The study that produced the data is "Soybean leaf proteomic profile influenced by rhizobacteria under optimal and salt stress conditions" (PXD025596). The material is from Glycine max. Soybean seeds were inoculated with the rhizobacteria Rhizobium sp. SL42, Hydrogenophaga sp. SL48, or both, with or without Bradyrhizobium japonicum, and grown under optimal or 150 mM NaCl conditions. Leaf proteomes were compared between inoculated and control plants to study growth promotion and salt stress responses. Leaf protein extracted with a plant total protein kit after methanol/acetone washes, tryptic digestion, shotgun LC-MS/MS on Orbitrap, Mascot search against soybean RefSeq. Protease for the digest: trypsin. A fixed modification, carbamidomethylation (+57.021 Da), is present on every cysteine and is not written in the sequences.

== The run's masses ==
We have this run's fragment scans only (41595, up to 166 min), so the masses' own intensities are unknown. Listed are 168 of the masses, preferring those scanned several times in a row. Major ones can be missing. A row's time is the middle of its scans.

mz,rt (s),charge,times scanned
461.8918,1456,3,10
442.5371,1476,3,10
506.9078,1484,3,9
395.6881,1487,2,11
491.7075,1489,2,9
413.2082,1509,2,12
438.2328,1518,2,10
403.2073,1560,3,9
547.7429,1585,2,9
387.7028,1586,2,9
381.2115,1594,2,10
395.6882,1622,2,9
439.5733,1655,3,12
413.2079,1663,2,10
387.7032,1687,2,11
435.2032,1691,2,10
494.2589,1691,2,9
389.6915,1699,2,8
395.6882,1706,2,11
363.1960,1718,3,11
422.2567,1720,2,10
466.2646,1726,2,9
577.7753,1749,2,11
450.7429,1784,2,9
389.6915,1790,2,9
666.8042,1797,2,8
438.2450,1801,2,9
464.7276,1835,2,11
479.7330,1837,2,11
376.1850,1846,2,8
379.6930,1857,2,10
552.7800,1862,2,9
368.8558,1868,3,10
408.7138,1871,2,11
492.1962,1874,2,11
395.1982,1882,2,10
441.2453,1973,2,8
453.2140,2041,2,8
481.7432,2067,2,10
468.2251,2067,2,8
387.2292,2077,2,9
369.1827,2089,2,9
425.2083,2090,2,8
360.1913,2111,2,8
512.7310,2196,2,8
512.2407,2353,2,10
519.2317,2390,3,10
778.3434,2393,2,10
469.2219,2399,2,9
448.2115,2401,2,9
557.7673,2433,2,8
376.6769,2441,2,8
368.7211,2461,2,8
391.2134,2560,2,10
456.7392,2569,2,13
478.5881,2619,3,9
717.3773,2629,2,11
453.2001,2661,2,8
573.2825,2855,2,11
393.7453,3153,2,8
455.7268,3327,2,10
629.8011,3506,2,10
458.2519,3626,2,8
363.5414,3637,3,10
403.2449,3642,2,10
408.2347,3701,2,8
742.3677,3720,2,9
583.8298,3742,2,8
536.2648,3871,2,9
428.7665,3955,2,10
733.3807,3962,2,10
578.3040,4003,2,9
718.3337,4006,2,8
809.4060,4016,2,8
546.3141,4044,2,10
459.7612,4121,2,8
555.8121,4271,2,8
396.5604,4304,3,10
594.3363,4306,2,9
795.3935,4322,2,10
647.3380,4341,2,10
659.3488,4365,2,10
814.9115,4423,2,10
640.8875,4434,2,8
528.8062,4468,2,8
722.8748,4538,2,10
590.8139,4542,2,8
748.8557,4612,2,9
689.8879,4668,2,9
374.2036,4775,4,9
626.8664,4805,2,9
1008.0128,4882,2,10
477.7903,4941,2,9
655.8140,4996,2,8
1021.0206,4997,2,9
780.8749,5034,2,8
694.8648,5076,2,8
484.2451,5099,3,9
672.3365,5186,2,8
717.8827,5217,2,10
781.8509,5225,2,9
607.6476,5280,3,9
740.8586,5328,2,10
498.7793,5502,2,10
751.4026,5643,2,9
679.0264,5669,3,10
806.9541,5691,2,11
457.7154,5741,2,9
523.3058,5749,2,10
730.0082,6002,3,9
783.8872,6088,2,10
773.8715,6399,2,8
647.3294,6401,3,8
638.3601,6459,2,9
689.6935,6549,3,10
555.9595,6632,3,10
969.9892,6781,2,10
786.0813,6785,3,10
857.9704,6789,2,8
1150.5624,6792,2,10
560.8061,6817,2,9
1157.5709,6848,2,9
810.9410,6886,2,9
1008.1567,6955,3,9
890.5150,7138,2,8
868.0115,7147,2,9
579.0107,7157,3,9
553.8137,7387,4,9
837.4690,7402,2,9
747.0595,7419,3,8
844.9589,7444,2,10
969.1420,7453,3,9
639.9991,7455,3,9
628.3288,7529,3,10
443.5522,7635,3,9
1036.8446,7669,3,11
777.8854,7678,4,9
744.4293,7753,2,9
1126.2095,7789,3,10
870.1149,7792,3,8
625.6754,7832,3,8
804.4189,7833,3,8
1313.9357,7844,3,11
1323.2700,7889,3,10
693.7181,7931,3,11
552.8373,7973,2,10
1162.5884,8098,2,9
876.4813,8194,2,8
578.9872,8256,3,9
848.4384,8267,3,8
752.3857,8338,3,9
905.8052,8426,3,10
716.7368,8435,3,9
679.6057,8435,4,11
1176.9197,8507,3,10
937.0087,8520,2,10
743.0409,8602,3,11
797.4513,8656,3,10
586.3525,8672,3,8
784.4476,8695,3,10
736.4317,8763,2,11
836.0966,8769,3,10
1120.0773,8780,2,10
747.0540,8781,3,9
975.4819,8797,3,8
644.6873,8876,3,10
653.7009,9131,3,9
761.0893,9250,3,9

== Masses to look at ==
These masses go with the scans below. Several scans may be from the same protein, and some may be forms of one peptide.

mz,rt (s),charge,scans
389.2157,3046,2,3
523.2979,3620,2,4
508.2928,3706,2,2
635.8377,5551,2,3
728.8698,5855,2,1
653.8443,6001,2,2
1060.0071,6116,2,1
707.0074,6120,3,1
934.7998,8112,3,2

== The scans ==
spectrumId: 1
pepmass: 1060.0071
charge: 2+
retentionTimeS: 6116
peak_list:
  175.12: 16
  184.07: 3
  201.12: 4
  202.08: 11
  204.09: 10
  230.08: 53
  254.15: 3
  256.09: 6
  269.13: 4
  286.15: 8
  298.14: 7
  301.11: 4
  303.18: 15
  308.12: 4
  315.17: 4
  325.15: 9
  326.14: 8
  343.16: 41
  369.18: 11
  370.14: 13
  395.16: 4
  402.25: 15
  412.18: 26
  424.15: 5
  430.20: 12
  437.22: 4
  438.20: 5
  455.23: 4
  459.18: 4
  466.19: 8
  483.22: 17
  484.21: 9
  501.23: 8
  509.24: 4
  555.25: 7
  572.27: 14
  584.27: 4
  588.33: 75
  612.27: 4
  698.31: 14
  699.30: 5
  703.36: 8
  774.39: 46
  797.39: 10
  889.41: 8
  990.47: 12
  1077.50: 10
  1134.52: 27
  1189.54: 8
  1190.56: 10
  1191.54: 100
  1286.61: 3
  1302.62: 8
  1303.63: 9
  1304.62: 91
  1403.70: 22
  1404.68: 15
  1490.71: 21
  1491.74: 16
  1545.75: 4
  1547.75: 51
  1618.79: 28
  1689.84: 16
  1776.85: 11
Peptide matches:
#1 NDLSAAGSVLGGSTDADWVQR | 99%
Source protein: Maintenance of Photosystem II under High light 2 C-terminal domain-containing protein (LOC100794397, K7MS61)
Peak assignments:
ion	m/z
y1	175.12
y2	303.18
y3	402.25
y4	588.33
y5	703.36
y6	774.39
y7	889.41
y8	990.47
y9	1077.50
y10	1134.52
y11	1191.54
y12	1304.62
y13	1403.70
y14	1490.71
y15	1547.75
y16	1618.79
y18	1776.85
b2	230.08
b3	343.16
b4	430.20
b5	501.23
b6	572.27
y2-NH3	286.15
y12-H2O	1286.61
b3-H2O	325.15
b3-NH3	326.14
b4-H2O	412.18
b5-H2O	483.22
b7-NH3	612.27
b8-H2O	698.31
b8-NH3	699.30
b9-H2O	797.39
a2	202.08
a3	315.17
int. LS	201.12

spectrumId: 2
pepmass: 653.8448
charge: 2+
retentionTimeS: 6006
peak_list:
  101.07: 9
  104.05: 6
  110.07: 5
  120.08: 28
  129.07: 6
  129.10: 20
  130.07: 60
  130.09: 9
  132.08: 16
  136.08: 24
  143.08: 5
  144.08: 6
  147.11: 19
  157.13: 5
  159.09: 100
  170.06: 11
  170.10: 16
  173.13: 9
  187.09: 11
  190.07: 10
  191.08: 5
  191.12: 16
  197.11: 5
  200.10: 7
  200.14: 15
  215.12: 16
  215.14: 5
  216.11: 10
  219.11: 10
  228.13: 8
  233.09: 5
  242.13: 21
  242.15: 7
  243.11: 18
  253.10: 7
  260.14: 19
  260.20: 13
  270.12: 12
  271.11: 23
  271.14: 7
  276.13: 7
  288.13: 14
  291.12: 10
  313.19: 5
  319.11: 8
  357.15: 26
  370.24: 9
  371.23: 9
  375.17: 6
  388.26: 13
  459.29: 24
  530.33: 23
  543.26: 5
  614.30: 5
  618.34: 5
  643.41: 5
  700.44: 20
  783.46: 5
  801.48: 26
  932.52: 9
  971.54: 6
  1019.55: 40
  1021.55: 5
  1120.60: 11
Peptide matches:
#1 WTSMTGLAAQLK | 99%
Source protein: Maintenance of Photosystem II under High light 2 C-terminal domain-containing protein (LOC100794397, K7MS61)
Peak assignments:
ion	m/z
y1	147.11
y2	260.20
y3	388.26
y4	459.29
y5	530.33
y7	700.44
y8	801.48
y9	932.52
y10	1019.55
y11	1120.60
b2	288.13
b3	375.17
y1-H2O	129.10
y1-NH3	130.09
y3-H2O	370.24
y3-NH3	371.23
b2-H2O	270.12
b3-H2O	357.15
a2	260.14
int. AA	143.08
int. AQ	200.10
int. MT	233.09
int. QL	242.15
int. AAQ	271.14
int. AQL	313.19
immonium Q	101.07
immonium M	104.05
immonium W	159.09

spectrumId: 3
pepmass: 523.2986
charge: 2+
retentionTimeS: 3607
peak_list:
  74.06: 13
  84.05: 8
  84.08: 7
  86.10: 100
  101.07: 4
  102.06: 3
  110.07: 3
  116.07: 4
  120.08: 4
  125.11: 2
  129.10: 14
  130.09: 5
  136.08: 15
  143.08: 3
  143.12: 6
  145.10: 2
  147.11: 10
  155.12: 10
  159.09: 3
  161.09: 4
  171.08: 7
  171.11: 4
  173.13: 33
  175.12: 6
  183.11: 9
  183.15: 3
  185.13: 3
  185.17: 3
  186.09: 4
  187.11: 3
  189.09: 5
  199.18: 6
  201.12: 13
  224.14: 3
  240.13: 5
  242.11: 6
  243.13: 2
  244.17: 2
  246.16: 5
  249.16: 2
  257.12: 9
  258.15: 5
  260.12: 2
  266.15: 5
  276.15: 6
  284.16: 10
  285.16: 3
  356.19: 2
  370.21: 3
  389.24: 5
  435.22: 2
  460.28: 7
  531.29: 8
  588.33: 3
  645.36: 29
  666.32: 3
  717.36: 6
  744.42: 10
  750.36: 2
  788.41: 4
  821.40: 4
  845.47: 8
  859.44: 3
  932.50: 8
Peptide matches:
#1 LSTVGQALEK | 99%
Source protein: a variant or close relative of Maintenance of Photosystem II under High light 2 C-terminal domain-containing protein (LOC100794397, K7MS61)
Peak assignments:
ion	m/z
y1	147.11
y2	276.15
y3	389.24
y4	460.28
y5	588.33
y6	645.36
y7	744.42
y8	845.47
y9	932.50
b2	201.12
y1-H2O	129.10
y1-NH3	130.09
y2-H2O	258.15
b2-H2O	183.11
b3-H2O	284.16
a2	173.13
int. AL	185.13
int. GQ	186.09
int. LE	243.13
int. GQA	257.12
int. VGQA	356.19
int. GQAL	370.21
immonium T	74.06
immonium E-H2O	84.05
immonium K-NH3	84.08
immonium L/I	86.10
immonium Q	101.07
immonium E	102.06
Probably mixed in: STAAWGVEAR (2+, m/z 524.26): y1 175.12, b2 189.09, y2 246.16, b3 260.12, y5 531.29, y6 717.36, y7 788.41, y8 859.44

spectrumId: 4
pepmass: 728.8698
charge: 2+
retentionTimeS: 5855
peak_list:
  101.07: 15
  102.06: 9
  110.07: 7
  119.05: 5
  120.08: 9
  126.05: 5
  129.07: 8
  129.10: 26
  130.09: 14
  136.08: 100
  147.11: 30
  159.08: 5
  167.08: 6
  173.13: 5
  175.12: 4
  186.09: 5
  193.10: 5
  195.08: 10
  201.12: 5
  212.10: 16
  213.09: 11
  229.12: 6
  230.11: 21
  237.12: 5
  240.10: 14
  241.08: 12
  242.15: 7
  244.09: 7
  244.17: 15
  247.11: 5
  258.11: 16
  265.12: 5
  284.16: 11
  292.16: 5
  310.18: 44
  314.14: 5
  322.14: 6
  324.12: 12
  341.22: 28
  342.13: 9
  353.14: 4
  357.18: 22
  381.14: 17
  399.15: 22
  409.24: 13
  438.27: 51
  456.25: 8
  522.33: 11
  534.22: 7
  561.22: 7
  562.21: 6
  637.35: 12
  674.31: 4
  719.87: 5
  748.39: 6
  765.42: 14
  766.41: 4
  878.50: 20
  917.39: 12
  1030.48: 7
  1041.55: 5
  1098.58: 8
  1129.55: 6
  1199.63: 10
Peptide matches:
#1 QETGYLQDLVYK | 99%
Source protein: Maintenance of Photosystem II under High light 2 C-terminal domain-containing protein (LOC100794397, K7MS61)
Peak assignments:
ion	m/z
y1	147.11
y2	310.18
y3	409.24
y4	522.33
y5	637.35
y6	765.42
y7	878.50
y8	1041.55
y9	1098.58
y10	1199.63
b2	258.11
y1-H2O	129.10
y1-NH3	130.09
y2-H2O	292.16
y6-NH3	748.39
b2-H2O	240.10
b2-NH3	241.08
b3-NH3	342.13
b4-NH3	399.15
b5-H2O	561.22
b5-NH3	562.21
b6-H2O	674.31
b8-H2O	917.39
b9-H2O	1030.48
b10-H2O	1129.55
a1	101.07
a2	230.11
precursor-H2O 2+	719.87
int. TG	159.08
int. DL-CO	201.12
int. DL	229.12
int. LQ	242.15
int. QD	244.09
int. TGY	322.14
int. LQD	357.18
int. QDLV	456.25
immonium E	102.06
immonium Y	136.08

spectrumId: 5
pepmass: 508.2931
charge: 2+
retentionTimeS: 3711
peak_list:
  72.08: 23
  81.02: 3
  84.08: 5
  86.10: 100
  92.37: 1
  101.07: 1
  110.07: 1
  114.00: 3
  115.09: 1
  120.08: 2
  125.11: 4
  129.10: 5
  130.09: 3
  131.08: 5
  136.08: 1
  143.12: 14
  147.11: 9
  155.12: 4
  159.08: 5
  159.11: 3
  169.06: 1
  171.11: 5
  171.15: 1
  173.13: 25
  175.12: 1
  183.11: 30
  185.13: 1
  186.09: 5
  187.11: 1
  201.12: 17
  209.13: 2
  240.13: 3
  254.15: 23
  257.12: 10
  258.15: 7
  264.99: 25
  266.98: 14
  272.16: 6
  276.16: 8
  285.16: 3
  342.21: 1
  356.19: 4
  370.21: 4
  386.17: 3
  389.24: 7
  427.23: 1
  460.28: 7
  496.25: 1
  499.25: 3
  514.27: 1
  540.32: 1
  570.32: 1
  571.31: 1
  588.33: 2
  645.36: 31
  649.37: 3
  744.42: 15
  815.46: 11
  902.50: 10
Peptide matches:
#1 LSAVGQALEK | 99%
Source protein: Maintenance of Photosystem II under High light 2 C-terminal domain-containing protein (LOC100794397, K7MS61)
Peak assignments:
ion	m/z
y1	147.11
y2	276.16
y3	389.24
y4	460.28
y5	588.33
y6	645.36
y7	744.42
y8	815.46
y9	902.50
b2	201.12
b3	272.16
y1-H2O	129.10
y1-NH3	130.09
y2-H2O	258.15
y5-H2O	570.32
y5-NH3	571.31
b2-H2O	183.11
b3-H2O	254.15
a2	173.13
int. SA-CO	131.08
int. AV-CO	143.12
int. SA	159.08
int. AV	171.11
int. AL	185.13
int. GQ	186.09
int. GQA	257.12
int. VGQ	285.16
int. AVGQ	356.19
int. GQAL	370.21
immonium V	72.08
immonium K-NH3	84.08
immonium L/I	86.10
immonium Q	101.07

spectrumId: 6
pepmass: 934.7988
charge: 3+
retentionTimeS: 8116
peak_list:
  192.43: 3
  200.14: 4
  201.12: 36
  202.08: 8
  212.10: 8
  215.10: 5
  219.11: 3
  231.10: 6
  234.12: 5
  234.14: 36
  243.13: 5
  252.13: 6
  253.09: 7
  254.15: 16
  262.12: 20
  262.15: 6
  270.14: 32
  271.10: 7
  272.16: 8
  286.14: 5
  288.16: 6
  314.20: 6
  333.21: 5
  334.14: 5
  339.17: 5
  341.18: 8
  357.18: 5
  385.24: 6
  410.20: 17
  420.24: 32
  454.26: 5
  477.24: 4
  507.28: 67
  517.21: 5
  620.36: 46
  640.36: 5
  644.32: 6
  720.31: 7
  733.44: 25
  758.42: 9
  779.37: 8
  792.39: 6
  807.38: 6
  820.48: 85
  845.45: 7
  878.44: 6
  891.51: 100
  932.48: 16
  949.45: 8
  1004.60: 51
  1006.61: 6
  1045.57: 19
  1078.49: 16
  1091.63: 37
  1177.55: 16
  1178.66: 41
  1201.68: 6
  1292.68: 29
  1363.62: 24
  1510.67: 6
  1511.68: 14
Peptide matches:
#1 LSSSSEEKTEVDAFNSSLASLISSVSK | 99%
Source protein: Maintenance of Photosystem II under High light 2 C-terminal domain-containing protein (LOC100794397, K7MS61)
Peak assignments:
ion	m/z
y2	234.14
y3	333.21
y4	420.24
y5	507.28
y6	620.36
y7	733.44
y8	820.48
y9	891.51
y10	1004.60
y11	1091.63
y12	1178.66
b2	201.12
b3	288.16
b9	949.45
b10	1078.49
b11	1177.55
b13	1363.62
b3-H2O	270.14
b4-H2O	357.18
int. NS	202.08
int. VD	215.10
int. AF	219.11
int. TE	231.10
int. FN-CO	234.12
int. SLA-H2O	254.15
int. FN	262.12
int. SLA	272.16
int. VDA	286.14
int. SLI	314.20
int. DAF	334.14
int. LASL	385.24

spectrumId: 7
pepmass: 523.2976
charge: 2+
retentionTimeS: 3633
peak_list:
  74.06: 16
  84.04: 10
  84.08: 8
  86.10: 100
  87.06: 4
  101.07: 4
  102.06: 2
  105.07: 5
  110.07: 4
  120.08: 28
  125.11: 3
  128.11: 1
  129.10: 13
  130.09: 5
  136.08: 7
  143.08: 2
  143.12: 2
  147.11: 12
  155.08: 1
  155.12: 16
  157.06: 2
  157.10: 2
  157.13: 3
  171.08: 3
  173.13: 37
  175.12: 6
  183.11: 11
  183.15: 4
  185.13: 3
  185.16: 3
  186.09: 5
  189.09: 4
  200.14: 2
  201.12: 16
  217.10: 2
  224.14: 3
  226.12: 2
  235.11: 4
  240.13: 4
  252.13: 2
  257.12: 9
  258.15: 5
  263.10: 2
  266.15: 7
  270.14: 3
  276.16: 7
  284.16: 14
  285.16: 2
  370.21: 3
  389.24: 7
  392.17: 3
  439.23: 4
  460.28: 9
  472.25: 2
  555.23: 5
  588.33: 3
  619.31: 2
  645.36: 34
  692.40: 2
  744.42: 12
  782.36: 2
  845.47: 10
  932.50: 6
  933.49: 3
The same precursor as scan 3 and at about the same time. The peaks in common include that scan's y2, y3, y4, y5, y6, y7, y8 and y9.
Peptide matches:
#1 LSTVGQALEK | 99%
Source protein: a variant or close relative of Maintenance of Photosystem II under High light 2 C-terminal domain-containing protein (LOC100794397, K7MS61)
Peak assignments:
ion	m/z
y1	147.11
y2	276.16
y3	389.24
y4	460.28
y5	588.33
y6	645.36
y7	744.42
y8	845.47
y9	932.50
b2	201.12
y1-H2O	129.10
y1-NH3	130.09
y2-H2O	258.15
b2-H2O	183.11
b3-H2O	284.16
a2	173.13
int. VG	157.10
int. AL-CO	157.13
int. ST-H2O	171.08
int. AL	185.13
int. GQ	186.09
int. ST	189.09
int. GQA	257.12
int. GQAL	370.21
immonium T	74.06
immonium E-H2O	84.04
immonium K-NH3	84.08
immonium L/I	86.10
immonium Q	101.07
immonium E	102.06

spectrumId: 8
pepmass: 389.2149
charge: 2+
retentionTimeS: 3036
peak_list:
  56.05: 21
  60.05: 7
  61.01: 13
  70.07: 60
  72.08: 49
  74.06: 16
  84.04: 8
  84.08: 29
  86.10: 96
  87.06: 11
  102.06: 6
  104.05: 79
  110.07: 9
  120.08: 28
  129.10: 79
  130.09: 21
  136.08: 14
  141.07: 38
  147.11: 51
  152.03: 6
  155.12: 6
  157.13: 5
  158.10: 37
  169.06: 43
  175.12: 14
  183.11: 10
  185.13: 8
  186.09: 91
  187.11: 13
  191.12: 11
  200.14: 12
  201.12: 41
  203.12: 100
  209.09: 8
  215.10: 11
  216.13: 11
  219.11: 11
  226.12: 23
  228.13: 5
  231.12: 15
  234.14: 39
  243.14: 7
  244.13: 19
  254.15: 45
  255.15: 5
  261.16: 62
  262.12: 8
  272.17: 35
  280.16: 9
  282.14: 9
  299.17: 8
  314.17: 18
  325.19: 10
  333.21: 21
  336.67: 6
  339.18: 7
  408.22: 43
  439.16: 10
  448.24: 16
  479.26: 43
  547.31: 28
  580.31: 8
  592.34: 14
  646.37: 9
Peptide matches:
#1 ANIAFNK | 98%
Source protein: Maintenance of Photosystem II under High light 2 C-terminal domain-containing protein (LOC100794397, K7MS61)
Peak assignments:
ion	m/z
y1	147.11
y2	261.16
y3	408.22
y4	479.26
y5	592.34
b2	186.09
b3	299.17
y1-H2O	129.10
y1-NH3	130.09
y2-H2O	243.14
y2-NH3	244.13
b2-NH3	169.06
b3-NH3	282.14
immonium K-NH3	84.08
immonium L/I	86.10
immonium N	87.06
immonium F	120.08
Probably mixed in: MVVDVSK (2+, m/z 389.21): b2 231.12, y2 234.14, y3 333.21, y4 448.24, y5 547.31, y6 646.37

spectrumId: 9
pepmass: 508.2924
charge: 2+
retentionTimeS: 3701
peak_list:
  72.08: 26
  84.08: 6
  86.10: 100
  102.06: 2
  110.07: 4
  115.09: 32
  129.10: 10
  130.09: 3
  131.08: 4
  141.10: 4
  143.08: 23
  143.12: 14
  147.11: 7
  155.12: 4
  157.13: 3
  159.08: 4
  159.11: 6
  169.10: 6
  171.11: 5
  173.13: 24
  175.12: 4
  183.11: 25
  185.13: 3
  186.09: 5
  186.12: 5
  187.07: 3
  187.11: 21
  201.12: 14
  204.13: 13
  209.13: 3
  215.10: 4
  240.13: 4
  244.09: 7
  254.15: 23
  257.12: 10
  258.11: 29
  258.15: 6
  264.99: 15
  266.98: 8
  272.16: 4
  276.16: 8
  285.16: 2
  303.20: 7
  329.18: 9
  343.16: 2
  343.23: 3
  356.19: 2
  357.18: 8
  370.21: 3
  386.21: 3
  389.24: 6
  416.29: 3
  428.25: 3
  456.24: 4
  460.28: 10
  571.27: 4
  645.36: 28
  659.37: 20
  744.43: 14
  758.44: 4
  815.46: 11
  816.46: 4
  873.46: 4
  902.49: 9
The same precursor as scan 5 and at about the same time. Shared peaks include scan 5's y1, y2, y3, y4, y6, y7, y8 and y9.
Peptide matches:
#1 LSAVGQALEK | 99%
Source protein: Maintenance of Photosystem II under High light 2 C-terminal domain-containing protein (LOC100794397, K7MS61)
Peak assignments:
ion	m/z
y1	147.11
y2	276.16
y3	389.24
y4	460.28
y6	645.36
y7	744.43
y8	815.46
y9	902.49
b2	201.12
b3	272.16
b5	428.25
y1-H2O	129.10
y1-NH3	130.09
y2-H2O	258.15
b2-H2O	183.11
b3-H2O	254.15
a2	173.13
int. SA-CO	131.08
int. AV-CO	143.12
int. AL-CO	157.13
int. SA	159.08
int. AV	171.11
int. AL	185.13
int. GQ	186.09
int. GQA	257.12
int. VGQ	285.16
int. AVGQ	356.19
int. GQAL	370.21
immonium V	72.08
immonium K-NH3	84.08
immonium L/I	86.10
immonium E	102.06
Probably mixed in: AADVGADLVGK (2+, m/z 508.27): b2 143.08, y2 204.13, b3 258.11, y3 303.20, b4 357.18, y4 416.29, y7 659.37, y8 758.44

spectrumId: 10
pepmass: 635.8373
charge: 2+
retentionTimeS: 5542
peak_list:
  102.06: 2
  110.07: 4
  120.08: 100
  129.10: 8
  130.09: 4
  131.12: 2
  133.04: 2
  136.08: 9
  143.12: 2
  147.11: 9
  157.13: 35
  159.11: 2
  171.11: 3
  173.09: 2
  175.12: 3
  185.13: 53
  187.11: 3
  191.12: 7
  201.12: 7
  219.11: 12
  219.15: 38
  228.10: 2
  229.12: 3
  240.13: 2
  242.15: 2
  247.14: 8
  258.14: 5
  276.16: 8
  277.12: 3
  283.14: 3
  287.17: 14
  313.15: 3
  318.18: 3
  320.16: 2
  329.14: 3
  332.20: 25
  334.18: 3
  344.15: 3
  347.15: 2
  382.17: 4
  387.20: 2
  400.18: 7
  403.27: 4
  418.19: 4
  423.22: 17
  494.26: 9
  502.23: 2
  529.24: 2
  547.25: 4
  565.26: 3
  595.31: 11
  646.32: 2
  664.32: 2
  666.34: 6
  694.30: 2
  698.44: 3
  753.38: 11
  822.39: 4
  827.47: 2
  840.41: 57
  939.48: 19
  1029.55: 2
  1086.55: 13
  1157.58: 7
Peptide matches:
#1 IAFVSSATAFEK | 99%
Source protein: Maintenance of Photosystem II under High light 2 C-terminal domain-containing protein (LOC100794397, K7MS61)
Peak assignments:
ion	m/z
y1	147.11
y2	276.16
y3	423.22
y4	494.26
y5	595.31
y6	666.34
y7	753.38
y8	840.41
y9	939.48
y10	1086.55
y11	1157.58
b2	185.13
b3	332.20
y1-H2O	129.10
y1-NH3	130.09
y2-H2O	258.14
y8-H2O	822.39
a2	157.13
int. VS-CO	159.11
int. AT	173.09
int. VS	187.11
int. AF-CO	191.12
int. AF	219.11
int. FV-CO	219.15
int. FV	247.14
int. FE	277.12
int. AFV	318.18
int. TAF	320.16
int. FVS	334.18
int. SSAT	347.15
immonium E	102.06
immonium F	120.08

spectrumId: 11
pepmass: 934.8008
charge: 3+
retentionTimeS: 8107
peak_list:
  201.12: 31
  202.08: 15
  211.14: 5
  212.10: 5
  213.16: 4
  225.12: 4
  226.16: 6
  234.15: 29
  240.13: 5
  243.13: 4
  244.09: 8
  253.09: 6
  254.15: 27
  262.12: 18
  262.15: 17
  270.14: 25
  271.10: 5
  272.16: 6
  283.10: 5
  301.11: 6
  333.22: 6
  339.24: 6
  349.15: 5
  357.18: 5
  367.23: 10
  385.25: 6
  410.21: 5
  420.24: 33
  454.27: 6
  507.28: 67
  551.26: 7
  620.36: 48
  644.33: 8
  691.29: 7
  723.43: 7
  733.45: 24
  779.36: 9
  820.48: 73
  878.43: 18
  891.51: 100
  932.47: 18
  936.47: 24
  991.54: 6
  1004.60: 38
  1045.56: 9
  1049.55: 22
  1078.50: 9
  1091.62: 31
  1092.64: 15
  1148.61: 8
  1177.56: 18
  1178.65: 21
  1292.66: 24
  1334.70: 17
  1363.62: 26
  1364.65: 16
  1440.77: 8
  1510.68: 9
Same precursor as scan 6 and at about the same time. Shared peaks include scan 6's y5, y6, y7, y8, y9, y10, y11 and y12.
Peptide matches:
#1 LSSSSEEKTEVDAFNSSLASLISSVSK | 99%
Source protein: Maintenance of Photosystem II under High light 2 C-terminal domain-containing protein (LOC100794397, K7MS61)
Peak assignments:
ion	m/z
y2	234.15
y3	333.22
y4	420.24
y5	507.28
y6	620.36
y7	733.45
y8	820.48
y9	891.51
y10	1004.60
y11	1091.62
y12	1178.65
b2	201.12
b10	1078.50
b11	1177.56
b13	1363.62
b14	1510.68
y25-H2O 2+	1292.66
b3-H2O	270.14
b4-H2O	357.18
int. NS	202.08
int. SLA-H2O	254.15
int. FN	262.12
int. SLA	272.16
int. FNS	349.15
int. LASL	385.25

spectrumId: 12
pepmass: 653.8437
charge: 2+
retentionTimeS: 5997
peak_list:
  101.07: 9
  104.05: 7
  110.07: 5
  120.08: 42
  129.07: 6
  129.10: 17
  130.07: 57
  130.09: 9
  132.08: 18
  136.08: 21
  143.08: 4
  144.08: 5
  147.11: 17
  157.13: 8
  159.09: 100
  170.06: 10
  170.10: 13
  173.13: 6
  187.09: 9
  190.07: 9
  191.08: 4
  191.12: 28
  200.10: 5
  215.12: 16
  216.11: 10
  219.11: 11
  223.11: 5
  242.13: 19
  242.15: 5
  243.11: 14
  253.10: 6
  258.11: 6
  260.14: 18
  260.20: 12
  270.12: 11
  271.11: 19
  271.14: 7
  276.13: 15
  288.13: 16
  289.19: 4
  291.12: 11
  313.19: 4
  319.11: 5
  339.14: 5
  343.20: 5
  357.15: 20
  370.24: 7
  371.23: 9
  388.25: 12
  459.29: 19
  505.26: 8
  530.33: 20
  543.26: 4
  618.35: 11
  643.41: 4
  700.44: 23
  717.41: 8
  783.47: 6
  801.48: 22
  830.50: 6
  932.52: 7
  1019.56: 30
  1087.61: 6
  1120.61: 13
Same precursor as scan 2 and at about the same time. Recurring here: scan 2's y3, y4, y5, y7, y8, y9, y10 and y11.
Peptide matches:
#1 WTSMTGLAAQLK | 99%
Source protein: Maintenance of Photosystem II under High light 2 C-terminal domain-containing protein (LOC100794397, K7MS61)
Peak assignments:
ion	m/z
y1	147.11
y2	260.20
y3	388.25
y4	459.29
y5	530.33
y6	643.41
y7	700.44
y8	801.48
y9	932.52
y10	1019.56
y11	1120.61
b2	288.13
y1-H2O	129.10
y1-NH3	130.09
y3-H2O	370.24
y3-NH3	371.23
y8-H2O	783.47
b2-H2O	270.12
b3-H2O	357.15
a2	260.14
int. AA	143.08
int. AQ	200.10
int. QL	242.15
int. AAQ	271.14
int. AQL	313.19
int. TGLA	343.20
immonium Q	101.07
immonium M	104.05
immonium W	159.09

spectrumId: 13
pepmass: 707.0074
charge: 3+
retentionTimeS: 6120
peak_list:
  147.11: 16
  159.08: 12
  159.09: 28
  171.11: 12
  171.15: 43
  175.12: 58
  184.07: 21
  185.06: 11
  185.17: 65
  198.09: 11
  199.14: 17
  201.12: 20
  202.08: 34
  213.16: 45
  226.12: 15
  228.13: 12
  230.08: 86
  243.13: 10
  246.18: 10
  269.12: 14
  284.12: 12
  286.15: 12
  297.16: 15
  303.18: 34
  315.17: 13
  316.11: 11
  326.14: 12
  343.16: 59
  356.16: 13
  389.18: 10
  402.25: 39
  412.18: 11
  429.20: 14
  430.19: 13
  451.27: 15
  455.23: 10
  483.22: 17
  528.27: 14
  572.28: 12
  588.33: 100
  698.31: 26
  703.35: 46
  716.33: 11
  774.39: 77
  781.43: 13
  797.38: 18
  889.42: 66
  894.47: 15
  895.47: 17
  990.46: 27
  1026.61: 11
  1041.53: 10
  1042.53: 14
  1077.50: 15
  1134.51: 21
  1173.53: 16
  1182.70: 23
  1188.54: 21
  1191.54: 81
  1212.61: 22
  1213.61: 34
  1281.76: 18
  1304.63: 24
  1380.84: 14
Same neutral mass as scan 1, at another charge and at about the same time. The peaks in common include scan 1's y5, y6, y7, y8, y9, y10, y11 and y12.
Peptide matches:
#1 NDLSAAGSVLGGSTDADWVQR | 99%
Source protein: Maintenance of Photosystem II under High light 2 C-terminal domain-containing protein (LOC100794397, K7MS61)
Peak assignments:
ion	m/z
y1	175.12
y2	303.18
y3	402.25
y4	588.33
y5	703.35
y6	774.39
y7	889.42
y8	990.46
y9	1077.50
y10	1134.51
y11	1191.54
y12	1304.63
b2	230.08
b3	343.16
b4	430.19
b8	716.33
y2-NH3	286.15
y11-H2O	1173.53
b3-NH3	326.14
b4-H2O	412.18
b5-H2O	483.22
b8-H2O	698.31
b9-H2O	797.38
a2	202.08
a3	315.17
int. SA	159.08
int. LG	171.11
int. VL-CO	185.17
int. LS	201.12
int. VL	213.16
int. VQ	228.13
immonium W	159.09

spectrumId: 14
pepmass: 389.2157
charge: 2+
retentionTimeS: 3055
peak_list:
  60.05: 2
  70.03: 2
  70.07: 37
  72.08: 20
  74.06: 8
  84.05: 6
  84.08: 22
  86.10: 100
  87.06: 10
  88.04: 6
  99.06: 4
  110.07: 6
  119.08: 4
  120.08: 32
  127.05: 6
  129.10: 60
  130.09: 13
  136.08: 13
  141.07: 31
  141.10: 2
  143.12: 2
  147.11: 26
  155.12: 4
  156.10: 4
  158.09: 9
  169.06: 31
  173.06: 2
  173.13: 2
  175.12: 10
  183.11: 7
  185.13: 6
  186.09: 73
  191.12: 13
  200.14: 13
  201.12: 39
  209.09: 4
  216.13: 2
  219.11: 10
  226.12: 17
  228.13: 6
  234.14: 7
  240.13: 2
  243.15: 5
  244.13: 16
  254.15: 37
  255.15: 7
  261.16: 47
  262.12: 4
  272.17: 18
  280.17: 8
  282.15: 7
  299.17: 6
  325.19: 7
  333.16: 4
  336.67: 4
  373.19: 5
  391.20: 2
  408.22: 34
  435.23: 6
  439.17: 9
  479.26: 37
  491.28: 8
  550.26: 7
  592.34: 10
The same precursor as scan 8 and at about the same time. The peaks in common include scan 8's b2, b3, y1, y2, y3, y4 and y5.
Peptide matches:
#1 ANIAFNK | 98%
Source protein: Maintenance of Photosystem II under High light 2 C-terminal domain-containing protein (LOC100794397, K7MS61)
Peak assignments:
ion	m/z
y1	147.11
y2	261.16
y3	408.22
y4	479.26
y4 2+	240.13
y5	592.34
b2	186.09
b3	299.17
y1-H2O	129.10
y1-NH3	130.09
y2-H2O	243.15
y2-NH3	244.13
y3-NH3	391.20
b2-NH3	169.06
b3-NH3	282.15
a2	158.09
int. IA	185.13
int. AF-CO	191.12
int. NI-CO	200.14
int. AF	219.11
int. NI	228.13
int. FN	262.12
int. AFN	333.16
immonium K-NH3	84.08
immonium L/I	86.10
immonium N	87.06
immonium F	120.08

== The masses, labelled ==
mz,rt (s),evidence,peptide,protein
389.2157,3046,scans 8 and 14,ANIAFNK,Maintenance of Photosystem II under High light 2 C-terminal domain-containing protein (K7MS61)
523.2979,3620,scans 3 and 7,LSTVGQALEK,a variant or close relative of Maintenance of Photosystem II under High light 2 C-terminal domain-containing protein (K7MS61)
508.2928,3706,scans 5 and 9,LSAVGQALEK,Maintenance of Photosystem II under High light 2 C-terminal domain-containing protein (K7MS61)
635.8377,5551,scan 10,IAFVSSATAFEK,Maintenance of Photosystem II under High light 2 C-terminal domain-containing protein (K7MS61)
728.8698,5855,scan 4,QETGYLQDLVYK,Maintenance of Photosystem II under High light 2 C-terminal domain-containing protein (K7MS61)
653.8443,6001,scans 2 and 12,WTSMTGLAAQLK,Maintenance of Photosystem II under High light 2 C-terminal domain-containing protein (K7MS61)
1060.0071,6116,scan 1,NDLSAAGSVLGGSTDADWVQR,Maintenance of Photosystem II under High light 2 C-terminal domain-containing protein (K7MS61)
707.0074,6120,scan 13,NDLSAAGSVLGGSTDADWVQR,Maintenance of Photosystem II under High light 2 C-terminal domain-containing protein (K7MS61)
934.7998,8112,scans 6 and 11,LSSSSEEKTEVDAFNSSLASLISSVSK,Maintenance of Photosystem II under High light 2 C-terminal domain-containing protein (K7MS61)

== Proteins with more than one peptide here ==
- Scans 1, 2, 3, 4, 5, 6, 7, 8, 9, 10, 11, 12, 13 and 14: 8 peptides of Maintenance of Photosystem II under High light 2 C-terminal domain-containing protein (LOC100794397, K7MS61) or of its close relatives.